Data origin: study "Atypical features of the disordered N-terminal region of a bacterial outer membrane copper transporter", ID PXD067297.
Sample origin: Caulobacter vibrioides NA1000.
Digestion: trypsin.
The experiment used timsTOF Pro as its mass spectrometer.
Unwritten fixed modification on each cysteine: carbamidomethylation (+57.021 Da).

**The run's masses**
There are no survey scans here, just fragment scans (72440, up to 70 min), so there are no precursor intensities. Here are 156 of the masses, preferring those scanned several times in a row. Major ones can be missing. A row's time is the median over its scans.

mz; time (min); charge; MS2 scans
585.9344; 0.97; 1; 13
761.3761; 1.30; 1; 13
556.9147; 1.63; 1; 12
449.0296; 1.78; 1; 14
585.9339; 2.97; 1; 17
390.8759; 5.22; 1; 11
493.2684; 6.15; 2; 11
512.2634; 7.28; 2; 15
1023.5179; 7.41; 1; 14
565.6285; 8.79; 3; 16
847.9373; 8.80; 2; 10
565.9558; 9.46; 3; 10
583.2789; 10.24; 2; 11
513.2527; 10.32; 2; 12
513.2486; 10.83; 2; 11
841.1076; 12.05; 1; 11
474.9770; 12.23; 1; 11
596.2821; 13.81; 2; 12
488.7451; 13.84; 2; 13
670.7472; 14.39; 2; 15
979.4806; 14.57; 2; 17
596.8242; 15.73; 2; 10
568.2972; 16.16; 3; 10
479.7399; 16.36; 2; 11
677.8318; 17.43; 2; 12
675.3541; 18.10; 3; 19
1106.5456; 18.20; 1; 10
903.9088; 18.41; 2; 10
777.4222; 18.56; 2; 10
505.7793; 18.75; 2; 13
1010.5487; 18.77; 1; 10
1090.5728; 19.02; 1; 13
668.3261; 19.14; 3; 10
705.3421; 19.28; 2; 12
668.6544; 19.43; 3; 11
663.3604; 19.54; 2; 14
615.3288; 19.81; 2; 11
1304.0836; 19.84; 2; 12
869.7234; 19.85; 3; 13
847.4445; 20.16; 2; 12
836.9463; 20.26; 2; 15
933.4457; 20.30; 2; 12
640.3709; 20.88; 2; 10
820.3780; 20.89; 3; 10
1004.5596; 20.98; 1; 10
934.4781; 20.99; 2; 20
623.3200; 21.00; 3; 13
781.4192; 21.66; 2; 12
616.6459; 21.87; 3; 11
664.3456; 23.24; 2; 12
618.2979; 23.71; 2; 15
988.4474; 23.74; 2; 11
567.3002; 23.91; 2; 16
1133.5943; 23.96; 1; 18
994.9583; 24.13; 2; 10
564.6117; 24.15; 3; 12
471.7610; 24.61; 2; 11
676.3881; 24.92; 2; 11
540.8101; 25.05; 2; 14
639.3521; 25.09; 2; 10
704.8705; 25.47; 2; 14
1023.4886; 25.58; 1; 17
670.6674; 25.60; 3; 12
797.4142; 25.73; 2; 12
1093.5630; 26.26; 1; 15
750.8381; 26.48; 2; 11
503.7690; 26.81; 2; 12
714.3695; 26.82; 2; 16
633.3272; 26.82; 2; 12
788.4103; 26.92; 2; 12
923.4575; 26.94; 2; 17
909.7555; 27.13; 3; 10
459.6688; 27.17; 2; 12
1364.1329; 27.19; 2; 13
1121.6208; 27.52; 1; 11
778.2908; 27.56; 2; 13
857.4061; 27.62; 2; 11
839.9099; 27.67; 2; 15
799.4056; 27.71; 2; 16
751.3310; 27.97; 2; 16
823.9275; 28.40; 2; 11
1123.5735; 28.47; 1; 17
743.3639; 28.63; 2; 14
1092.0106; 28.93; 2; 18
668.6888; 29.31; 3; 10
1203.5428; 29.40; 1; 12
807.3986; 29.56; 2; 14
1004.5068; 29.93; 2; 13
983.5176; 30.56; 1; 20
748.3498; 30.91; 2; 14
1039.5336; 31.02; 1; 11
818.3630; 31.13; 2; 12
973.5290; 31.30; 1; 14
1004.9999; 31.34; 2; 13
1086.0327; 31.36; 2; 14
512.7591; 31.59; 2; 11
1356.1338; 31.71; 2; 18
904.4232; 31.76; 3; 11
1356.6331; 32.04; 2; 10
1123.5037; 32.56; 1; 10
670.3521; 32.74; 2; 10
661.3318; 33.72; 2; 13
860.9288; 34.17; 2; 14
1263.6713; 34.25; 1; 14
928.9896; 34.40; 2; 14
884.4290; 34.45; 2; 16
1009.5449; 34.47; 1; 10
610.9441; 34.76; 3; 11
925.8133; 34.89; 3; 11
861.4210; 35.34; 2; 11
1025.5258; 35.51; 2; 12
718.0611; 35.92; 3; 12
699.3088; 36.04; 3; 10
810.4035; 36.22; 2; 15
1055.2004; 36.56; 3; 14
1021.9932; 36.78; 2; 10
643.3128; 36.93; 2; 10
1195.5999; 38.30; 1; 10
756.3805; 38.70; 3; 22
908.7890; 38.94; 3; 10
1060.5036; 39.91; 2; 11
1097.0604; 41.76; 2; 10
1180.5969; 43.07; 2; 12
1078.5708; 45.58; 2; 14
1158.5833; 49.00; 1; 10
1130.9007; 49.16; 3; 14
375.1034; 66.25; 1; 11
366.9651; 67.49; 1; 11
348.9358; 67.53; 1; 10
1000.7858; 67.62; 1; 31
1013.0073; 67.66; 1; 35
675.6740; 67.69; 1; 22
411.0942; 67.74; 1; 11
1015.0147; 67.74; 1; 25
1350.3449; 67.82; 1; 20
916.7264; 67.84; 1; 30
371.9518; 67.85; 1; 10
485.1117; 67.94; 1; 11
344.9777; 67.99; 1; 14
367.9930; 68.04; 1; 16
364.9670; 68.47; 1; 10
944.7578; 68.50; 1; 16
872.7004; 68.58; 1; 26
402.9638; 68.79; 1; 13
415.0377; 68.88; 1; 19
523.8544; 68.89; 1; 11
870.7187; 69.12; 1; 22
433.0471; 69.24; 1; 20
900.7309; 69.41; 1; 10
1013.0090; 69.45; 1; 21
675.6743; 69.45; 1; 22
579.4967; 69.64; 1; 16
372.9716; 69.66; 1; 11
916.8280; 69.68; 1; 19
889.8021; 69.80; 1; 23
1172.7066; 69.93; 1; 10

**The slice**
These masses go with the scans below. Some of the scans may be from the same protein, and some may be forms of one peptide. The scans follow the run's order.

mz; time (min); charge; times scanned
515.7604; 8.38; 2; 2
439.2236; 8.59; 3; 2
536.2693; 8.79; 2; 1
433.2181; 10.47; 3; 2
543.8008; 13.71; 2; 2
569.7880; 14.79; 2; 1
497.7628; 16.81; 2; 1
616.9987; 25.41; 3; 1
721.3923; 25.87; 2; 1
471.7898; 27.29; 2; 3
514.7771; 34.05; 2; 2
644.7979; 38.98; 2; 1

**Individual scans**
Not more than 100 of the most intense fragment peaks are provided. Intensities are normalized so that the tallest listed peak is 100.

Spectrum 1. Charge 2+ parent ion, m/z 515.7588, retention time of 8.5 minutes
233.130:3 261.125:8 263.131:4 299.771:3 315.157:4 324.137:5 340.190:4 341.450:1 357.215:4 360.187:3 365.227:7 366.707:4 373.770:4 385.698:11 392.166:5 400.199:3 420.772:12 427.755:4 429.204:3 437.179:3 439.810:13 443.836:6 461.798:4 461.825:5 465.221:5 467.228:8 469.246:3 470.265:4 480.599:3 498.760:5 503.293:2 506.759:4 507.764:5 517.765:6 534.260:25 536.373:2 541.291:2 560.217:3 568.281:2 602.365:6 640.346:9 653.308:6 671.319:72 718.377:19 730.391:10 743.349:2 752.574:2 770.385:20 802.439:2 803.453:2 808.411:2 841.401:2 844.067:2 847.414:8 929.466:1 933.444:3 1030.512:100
Peak assignments: y5 (534.260) | y6 (671.319) | y7 (770.385) | y7++ (385.698) | y8 (933.444) | y8++ (467.228) | b2 (261.125) | b3 (360.187) | b5 (568.281) | y6-H2O (653.308) | a2 (233.130) | prec-H2O++ (506.759)
Possible peptides: {"PYVHASNSR": 0.98}
Protein: Uncharacterized protein CC_0911 (CC_0911, P33976)

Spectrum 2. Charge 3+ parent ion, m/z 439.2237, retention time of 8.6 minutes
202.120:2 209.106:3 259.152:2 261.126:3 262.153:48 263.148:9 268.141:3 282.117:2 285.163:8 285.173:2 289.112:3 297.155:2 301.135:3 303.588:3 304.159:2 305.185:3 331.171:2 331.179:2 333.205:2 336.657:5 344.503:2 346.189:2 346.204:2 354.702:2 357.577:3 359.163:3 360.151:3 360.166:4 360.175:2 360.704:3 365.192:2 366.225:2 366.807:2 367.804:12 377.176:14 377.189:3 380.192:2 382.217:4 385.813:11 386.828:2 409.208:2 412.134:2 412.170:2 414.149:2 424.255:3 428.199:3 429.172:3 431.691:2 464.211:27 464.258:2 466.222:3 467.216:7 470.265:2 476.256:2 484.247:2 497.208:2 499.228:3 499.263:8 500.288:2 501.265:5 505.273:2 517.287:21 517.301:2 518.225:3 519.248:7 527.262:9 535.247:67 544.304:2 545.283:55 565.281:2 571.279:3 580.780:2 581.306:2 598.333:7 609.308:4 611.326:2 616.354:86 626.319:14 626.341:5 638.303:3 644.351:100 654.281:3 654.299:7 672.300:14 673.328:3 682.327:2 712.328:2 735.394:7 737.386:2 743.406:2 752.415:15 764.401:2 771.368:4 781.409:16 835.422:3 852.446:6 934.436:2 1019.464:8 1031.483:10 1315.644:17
Peak assignments: y2 (262.153) | y3 (377.176) | y4 (464.211) | y5 (535.247) | y6 (672.300) | y6++ (336.657) | y7 (771.368) | y8 (934.436) | y9 (1031.483) | y9+++ (344.503) | b2 (285.163) | b3 (382.217) | b4 (545.283) | b5 (644.351) | b6 (781.409) | b7 (852.446) | b10++ (571.279) | y3-H2O (359.163) | y3-NH3 (360.151) | y5-NH3 (518.225) | y6-H2O (654.299) | y7-H2O++ (377.189) | b2-NH3 (268.141) | b3-NH3 (365.192) | b5-H2O (626.341) | b7-NH3 (835.422) | b9-NH3++ (519.248) | a4 (517.287) | a5 (616.354) | prec (1315.644)
Possible peptides: {"QRPYVHASN(deam)SR": 0.99}
Protein: Uncharacterized protein CC_0911 (CC_0911, P33976)

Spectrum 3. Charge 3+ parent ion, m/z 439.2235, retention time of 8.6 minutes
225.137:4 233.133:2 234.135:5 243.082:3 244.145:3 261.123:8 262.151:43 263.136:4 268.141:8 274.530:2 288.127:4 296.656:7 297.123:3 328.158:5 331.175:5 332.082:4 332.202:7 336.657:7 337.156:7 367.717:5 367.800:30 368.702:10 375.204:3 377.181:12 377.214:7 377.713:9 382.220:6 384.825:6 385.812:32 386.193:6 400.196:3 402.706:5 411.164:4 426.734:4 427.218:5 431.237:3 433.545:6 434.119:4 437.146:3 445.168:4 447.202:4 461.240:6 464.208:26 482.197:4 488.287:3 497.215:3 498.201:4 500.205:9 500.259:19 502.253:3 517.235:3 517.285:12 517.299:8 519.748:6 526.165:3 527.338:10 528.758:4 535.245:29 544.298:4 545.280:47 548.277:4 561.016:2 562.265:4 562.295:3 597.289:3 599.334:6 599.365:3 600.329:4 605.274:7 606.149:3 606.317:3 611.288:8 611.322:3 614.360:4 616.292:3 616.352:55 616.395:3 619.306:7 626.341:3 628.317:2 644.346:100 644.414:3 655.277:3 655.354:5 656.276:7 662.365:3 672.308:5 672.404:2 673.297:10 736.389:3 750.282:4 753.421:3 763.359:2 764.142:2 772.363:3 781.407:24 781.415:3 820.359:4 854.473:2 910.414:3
Same precursor as scan 2 and at about the same time. Shared peaks include scan 2's b5, b6, y2, y3, y4, y5, y6 and y6++.
Peak assignments: y2 (262.151) | y3 (377.181) | y4 (464.208) | y5 (535.245) | y6 (672.308) | y6++ (336.657) | y7++ (386.193) | b3 (382.220) | b4 (545.280) | b5 (644.346) | b6 (781.407) | b7++ (426.734) | y2-H2O (244.145) | y5-H2O (517.235) | y6-NH3 (655.277) | b2-NH3 (268.141) | b5-H2O (626.341) | b8-H2O++ (461.240) | b10-H2O++ (562.265) | a4 (517.285) | a5 (616.352) | a6 (753.421) | prec-NH3+++ (433.545) | int PY (261.123) | int YVH (400.196) | int HASN(deam) (411.164)
Possible peptides: {"QRPYVHASN(deam)SR": 0.99}
Protein: Uncharacterized protein CC_0911 (CC_0911, P33976)

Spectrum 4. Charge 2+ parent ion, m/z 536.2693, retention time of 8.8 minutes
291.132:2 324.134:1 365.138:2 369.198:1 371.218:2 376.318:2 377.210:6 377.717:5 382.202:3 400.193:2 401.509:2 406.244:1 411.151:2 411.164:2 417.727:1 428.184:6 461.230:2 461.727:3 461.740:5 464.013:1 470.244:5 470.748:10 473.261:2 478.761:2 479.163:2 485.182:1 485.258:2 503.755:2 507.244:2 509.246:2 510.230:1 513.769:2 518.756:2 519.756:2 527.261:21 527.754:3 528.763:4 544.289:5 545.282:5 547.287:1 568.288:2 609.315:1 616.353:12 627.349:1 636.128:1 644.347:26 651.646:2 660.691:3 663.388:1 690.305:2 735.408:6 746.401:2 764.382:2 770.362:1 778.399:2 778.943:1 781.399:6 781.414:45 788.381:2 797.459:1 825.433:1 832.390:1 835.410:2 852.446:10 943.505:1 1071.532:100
Relative to scan 3, the neutral mass is about 244.12 Da lighter. Recurring here: scan 3's b4, b5 and b6. Shifted by that mass: scan 3's y6 to 428.184 (y4 here).
Peak assignments: y3 (291.132) | y4 (428.184) | y5 (527.261) | b4 (545.282) | b5 (644.347) | b6 (781.414) | b7 (852.446) | b8++ (470.244) | y4-NH3 (411.164) | y5-H2O (509.246) | y5-NH3 (510.230) | y7-NH3 (770.362) | b6-NH3 (764.382) | b6-H2O++ (382.202) | b7-NH3 (835.410) | b7-H2O++ (417.727) | b8-H2O++ (461.230) | b8-NH3++ (461.727) | a5 (616.353) | prec-NH3++ (527.754) | prec (1071.532) | int PYVHA (568.288)
Possible peptides: {"QRPYVHASN": 0.98}
Protein: Uncharacterized protein CC_0911 (CC_0911, P33976)

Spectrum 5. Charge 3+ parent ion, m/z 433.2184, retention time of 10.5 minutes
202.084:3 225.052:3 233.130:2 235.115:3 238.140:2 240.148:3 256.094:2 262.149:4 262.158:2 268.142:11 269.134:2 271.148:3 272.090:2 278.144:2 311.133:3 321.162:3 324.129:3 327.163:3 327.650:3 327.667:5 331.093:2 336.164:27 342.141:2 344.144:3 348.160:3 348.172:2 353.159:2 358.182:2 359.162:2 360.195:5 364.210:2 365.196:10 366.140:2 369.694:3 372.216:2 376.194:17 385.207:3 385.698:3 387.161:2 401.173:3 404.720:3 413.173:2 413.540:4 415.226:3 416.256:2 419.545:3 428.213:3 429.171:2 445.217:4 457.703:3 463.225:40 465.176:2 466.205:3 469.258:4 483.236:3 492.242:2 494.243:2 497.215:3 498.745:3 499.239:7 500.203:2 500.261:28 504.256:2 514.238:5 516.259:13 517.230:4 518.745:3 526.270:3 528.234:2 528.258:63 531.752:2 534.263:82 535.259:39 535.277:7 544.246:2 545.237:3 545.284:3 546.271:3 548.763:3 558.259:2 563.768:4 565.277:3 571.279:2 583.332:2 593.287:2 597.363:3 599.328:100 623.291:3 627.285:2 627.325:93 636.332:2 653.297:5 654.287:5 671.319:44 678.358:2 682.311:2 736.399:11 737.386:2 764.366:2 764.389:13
Compared with scan 1, the neutral mass is about 267.13 Da heavier. The peaks in common include that scan's y5, y6 and y7++. Shifted by that mass: scan 1's b2 to 528.258 (b4 here), b3 to 627.325 (b5 here).
Peak assignments: y2 (262.149) | y3 (376.194) | y4 (463.225) | y5 (534.263) | y6 (671.319) | y6++ (336.164) | y7++ (385.698) | b2 (268.142) | b3 (365.196) | b4 (528.258) | b5 (627.325) | b6 (764.389) | b9++ (518.745) | y3-H2O (358.182) | y3-NH3 (359.162) | y4-H2O (445.217) | y5-H2O (516.259) | y5-NH3 (517.230) | y6-NH3 (654.287) | y6-H2O++ (327.163) | y6-NH3++ (327.650) | b3-NH3 (348.172) | a2 (240.148) | a4 (500.261) | a5 (599.328) | int SN (202.084) | int PYV (360.195)
Possible peptides: {"(pyro)-QRPYVHASNSR": 0.99}
Protein: Uncharacterized protein CC_0911 (CC_0911, P33976)

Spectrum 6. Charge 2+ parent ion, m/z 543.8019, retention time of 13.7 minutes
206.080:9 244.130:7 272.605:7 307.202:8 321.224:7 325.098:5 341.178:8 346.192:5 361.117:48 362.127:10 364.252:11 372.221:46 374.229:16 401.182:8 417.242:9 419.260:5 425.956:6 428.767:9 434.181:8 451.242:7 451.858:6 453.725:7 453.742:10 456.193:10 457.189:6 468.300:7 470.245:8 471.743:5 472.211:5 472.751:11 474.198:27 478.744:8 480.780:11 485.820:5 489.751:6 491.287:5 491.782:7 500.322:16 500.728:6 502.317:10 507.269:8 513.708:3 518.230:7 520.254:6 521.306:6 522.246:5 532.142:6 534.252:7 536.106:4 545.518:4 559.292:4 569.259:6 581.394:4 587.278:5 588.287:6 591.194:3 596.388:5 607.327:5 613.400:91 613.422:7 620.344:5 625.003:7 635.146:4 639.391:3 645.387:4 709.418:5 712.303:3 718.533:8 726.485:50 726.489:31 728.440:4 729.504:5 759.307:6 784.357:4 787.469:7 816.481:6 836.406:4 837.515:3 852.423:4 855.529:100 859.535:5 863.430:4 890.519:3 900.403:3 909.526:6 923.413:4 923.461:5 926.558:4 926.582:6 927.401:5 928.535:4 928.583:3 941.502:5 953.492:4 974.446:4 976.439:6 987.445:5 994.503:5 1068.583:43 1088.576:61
Peak assignments: y4 (372.221) | y5 (500.322) | y6 (613.400) | y6++ (307.202) | y7 (726.489) | y8 (855.529) | y9 (926.558) | b3 (361.117) | b4 (474.198) | b5 (587.278) | y6-NH3 (596.388) | y8-H2O (837.515) | y8-H2O++ (419.260) | y9-NH3 (909.526) | b4-H2O (456.193) | b8-NH3 (852.423) | b9-NH3 (923.461) | a5 (559.292)
Possible peptides: {"CAEILKPGAK": 0.99}
Protein: Succinate dehydrogenase flavoprotein subunit (CCNA_03642, A0A0H3CCQ9)

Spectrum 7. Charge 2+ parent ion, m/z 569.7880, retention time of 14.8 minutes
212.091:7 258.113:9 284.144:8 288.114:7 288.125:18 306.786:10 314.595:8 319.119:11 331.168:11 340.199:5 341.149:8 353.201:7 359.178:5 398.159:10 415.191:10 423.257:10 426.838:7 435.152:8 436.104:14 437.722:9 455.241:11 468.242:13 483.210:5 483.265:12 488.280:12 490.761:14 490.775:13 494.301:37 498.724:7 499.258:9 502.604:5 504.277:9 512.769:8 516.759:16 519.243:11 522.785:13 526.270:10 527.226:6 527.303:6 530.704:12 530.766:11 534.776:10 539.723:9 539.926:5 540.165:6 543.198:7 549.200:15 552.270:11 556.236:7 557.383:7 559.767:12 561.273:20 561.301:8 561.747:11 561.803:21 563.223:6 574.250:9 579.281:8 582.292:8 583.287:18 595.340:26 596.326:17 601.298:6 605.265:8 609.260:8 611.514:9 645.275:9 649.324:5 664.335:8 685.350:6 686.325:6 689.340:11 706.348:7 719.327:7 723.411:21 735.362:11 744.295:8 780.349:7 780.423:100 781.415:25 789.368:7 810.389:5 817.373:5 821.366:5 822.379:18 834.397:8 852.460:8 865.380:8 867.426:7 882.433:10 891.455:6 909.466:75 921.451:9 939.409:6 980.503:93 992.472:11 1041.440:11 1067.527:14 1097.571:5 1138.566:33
Peak assignments: y3 (423.257) | y4 (494.301) | y5 (595.340) | y6 (723.411) | y7 (780.423) | y8 (909.466) | y8++ (455.241) | y9 (980.503) | y9++ (490.761) | y10 (1067.527) | b7 (645.275) | b10 (992.472) | y6-H2O++ (353.201) | y8-H2O (891.455) | b4-H2O (341.149) | prec-NH3++ (561.273) | prec (1138.566)
Possible peptides: {"ASAEGQTALYK": 0.99}
Protein: NAD-specific glutamate dehydrogenase GdhZ (gdhZ, A0A0H3C571)

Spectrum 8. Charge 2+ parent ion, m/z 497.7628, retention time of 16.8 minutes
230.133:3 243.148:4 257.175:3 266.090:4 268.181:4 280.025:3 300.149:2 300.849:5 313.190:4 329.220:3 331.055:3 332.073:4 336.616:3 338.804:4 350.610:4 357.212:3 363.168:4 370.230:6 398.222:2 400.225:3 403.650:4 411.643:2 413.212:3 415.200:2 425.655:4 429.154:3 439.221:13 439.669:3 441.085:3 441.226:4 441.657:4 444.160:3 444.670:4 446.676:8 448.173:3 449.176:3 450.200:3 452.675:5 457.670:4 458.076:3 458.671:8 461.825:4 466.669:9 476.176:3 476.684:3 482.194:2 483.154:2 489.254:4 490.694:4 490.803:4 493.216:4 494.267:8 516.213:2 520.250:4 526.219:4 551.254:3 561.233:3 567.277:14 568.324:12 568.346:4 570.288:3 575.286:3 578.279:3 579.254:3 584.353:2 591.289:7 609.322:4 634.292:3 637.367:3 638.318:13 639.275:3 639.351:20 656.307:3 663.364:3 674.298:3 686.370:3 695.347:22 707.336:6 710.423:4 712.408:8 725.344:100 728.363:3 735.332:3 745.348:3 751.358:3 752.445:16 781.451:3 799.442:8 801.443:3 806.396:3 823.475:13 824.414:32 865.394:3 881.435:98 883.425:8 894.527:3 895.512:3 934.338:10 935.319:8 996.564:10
Peak assignments: y3 (439.221) | y4 (567.277) | y5 (638.318) | y6 (725.344) | y7 (824.414) | y8 (881.435) | y8++ (441.226) | b4 (357.212) | y6-H2O (707.336) | y7-H2O (806.396) | a4 (329.220) | prec-NH3++ (489.254) | int AQY (363.168) | int SAQY (450.200)
Possible peptides: {"LGVSAQYEK": 0.99}
Protein: Uncharacterized protein CC_0911 (CC_0911, P33976)

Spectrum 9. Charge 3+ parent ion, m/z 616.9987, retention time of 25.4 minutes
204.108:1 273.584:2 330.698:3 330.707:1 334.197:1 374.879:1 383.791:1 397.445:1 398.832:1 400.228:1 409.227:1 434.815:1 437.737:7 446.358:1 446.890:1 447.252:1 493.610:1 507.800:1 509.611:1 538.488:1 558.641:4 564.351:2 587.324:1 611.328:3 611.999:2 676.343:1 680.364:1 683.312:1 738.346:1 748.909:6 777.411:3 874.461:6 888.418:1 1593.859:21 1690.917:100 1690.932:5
Peak assignments: y6 (777.411) | y7 (874.461) | y7++ (437.737) | y14++ (748.909) | y15 (1593.859) | y16 (1690.917) | b9++ (409.227) | b13++ (587.324) | b9-H2O++ (400.228) | prec-NH3+++ (611.328)
Possible peptides: {"ASPPPAKPASAPTEITWK": 0.90}
Protein: Uncharacterized protein CC_0911 (CC_0911, P33976)

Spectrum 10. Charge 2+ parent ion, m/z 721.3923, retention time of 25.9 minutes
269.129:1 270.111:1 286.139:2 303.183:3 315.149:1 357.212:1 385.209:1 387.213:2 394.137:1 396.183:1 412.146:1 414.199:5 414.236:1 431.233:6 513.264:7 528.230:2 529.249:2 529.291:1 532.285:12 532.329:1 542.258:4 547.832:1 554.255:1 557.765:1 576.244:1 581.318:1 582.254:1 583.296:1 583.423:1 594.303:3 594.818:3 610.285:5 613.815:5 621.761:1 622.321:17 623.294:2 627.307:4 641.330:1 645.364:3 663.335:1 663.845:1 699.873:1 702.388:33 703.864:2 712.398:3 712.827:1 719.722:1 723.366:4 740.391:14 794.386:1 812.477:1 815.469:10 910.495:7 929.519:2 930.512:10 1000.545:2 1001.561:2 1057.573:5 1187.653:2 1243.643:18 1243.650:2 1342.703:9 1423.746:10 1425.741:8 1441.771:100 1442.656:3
Peak assignments: y4 (431.233) | y5 (532.285) | y6 (645.364) | y7 (702.388) | y8 (815.469) | y9 (929.519) | y10 (1000.545) | y11 (1057.573) | y11++ (529.291) | y13 (1243.643) | y13++ (622.321) | y14 (1342.703) | b4 (385.209) | b6 (513.264) | b7 (627.307) | b8 (740.391) | b10 (910.495) | y13-NH3++ (613.815) | y14-NH3++ (663.335) | b7-NH3 (610.285) | b8-NH3 (723.366) | a4 (357.212) | a8 (712.398) | prec (1441.771) | int VGE (286.139) | int LTQA (414.236)
Possible peptides: {"VVGEGANLGLTQAGR": 0.99}
Protein: NAD-specific glutamate dehydrogenase GdhZ (gdhZ, A0A0H3C571)

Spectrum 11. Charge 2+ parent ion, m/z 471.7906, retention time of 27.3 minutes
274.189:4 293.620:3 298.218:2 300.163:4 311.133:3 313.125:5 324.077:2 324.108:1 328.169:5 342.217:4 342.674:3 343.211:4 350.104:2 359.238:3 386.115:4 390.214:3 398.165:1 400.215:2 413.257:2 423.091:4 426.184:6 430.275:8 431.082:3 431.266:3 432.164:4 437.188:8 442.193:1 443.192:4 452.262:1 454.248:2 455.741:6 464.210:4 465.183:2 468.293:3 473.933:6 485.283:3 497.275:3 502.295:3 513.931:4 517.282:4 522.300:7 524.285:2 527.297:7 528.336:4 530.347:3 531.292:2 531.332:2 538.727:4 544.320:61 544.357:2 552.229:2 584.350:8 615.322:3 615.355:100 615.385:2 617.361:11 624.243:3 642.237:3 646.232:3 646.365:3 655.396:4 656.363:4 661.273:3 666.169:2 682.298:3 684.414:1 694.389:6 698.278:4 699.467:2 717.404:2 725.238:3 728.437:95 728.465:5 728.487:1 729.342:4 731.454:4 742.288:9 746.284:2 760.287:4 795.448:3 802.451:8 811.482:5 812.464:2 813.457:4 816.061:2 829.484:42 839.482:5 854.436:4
Peak assignments: y3 (359.238) | y4 (430.275) | y5 (544.320) | y6 (615.355) | y7 (728.437) | y8 (829.484) | y3-NH3 (342.217) | y5-NH3 (527.297) | y8-H2O (811.482) | y8-NH3 (812.464) | int TIAN (400.215)
Possible peptides: {"LTIANAALR": 0.99}
Protein: NAD-specific glutamate dehydrogenase GdhZ (gdhZ, A0A0H3C571)

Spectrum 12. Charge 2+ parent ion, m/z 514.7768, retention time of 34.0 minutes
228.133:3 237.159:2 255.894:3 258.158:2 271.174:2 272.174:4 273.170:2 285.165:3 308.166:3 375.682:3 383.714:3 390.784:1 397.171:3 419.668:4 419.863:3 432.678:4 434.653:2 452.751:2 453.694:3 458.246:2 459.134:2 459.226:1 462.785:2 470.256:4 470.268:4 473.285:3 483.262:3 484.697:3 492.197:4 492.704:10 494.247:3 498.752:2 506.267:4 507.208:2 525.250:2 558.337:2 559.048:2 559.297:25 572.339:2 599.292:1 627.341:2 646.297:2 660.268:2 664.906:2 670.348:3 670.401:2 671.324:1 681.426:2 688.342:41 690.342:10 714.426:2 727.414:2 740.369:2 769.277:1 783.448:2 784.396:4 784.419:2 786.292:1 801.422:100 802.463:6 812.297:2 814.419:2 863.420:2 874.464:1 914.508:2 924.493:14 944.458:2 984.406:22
Peak assignments: y2 (272.174) | y3 (458.246) | y4 (559.297) | y5 (688.342) | y6 (801.422) | y7 (914.508) | b2 (228.133) | b4 (470.256) | y5-NH3 (671.324) | y6-NH3 (784.396) | b6-NH3 (740.369) | prec-NH3++ (506.267)
Possible peptides: {"NILETWPR": 0.99}
Protein: NAD-specific glutamate dehydrogenase GdhZ (gdhZ, A0A0H3C571)

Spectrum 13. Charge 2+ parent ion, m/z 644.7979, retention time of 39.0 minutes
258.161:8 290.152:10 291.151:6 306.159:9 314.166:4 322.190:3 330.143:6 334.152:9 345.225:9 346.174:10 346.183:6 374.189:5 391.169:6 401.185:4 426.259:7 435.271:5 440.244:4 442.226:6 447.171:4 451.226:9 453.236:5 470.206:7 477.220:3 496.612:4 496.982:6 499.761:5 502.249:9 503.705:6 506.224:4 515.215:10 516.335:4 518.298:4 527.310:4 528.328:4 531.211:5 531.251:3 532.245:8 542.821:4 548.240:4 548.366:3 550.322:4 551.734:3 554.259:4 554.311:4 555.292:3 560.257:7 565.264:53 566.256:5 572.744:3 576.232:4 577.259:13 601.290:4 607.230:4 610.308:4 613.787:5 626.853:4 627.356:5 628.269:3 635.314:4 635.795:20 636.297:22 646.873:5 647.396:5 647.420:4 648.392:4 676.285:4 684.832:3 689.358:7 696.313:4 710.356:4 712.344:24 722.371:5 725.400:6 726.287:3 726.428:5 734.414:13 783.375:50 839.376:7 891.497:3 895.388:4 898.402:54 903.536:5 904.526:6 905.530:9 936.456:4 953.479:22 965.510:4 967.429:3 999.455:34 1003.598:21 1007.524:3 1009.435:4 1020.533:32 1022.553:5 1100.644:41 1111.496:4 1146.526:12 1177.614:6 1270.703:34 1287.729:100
Peak assignments: y3 (451.226) | y4 (565.264) | y5 (712.344) | y6 (783.375) | y7 (898.402) | y8 (999.455) | y9 (1146.526) | b3 (290.152) | b5 (506.224) | b6 (577.259) | y4-NH3 (548.240) | b9-H2O (967.429) | prec-H2O++ (635.795) | prec-NH3++ (636.297)
Possible peptides: {"AAFTDAFNFER": 0.99}
Protein: Uncharacterized protein CC_0911 (CC_0911, P33976)

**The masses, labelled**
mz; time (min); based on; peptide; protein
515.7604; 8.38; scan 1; PYVHASNSR; CC_0911
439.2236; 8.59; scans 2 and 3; QRPYVHASN(deam)SR; CC_0911
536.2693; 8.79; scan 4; QRPYVHASN; CC_0911
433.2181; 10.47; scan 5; (pyro)-QRPYVHASNSR; CC_0911
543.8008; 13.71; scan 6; CAEILKPGAK; Succinate dehydrogenase flavoprotein subunit (A0A0H3CCQ9)
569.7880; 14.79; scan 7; ASAEGQTALYK; gdhZ
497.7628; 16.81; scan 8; LGVSAQYEK; CC_0911
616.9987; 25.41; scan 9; ASPPPAKPASAPTEITWK; CC_0911
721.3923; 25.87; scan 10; VVGEGANLGLTQAGR; gdhZ
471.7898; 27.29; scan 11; LTIANAALR; gdhZ
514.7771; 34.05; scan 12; NILETWPR; gdhZ
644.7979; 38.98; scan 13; AAFTDAFNFER; CC_0911

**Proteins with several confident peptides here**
- Scans 1, 2, 3, 4, 5, 8, 9 and 13: 6 peptides of Uncharacterized protein CC_0911 (CC_0911, P33976). These scans cover residues 101-118, 230-240, 242-250 and 323-333 of its 493 residues.
- Scans 7, 10, 11 and 12: 4 peptides of NAD-specific glutamate dehydrogenase GdhZ (gdhZ, A0A0H3C571). These scans cover residues 354-361, 1122-1136, 1378-1388 and 1593-1601 of its 1607 residues.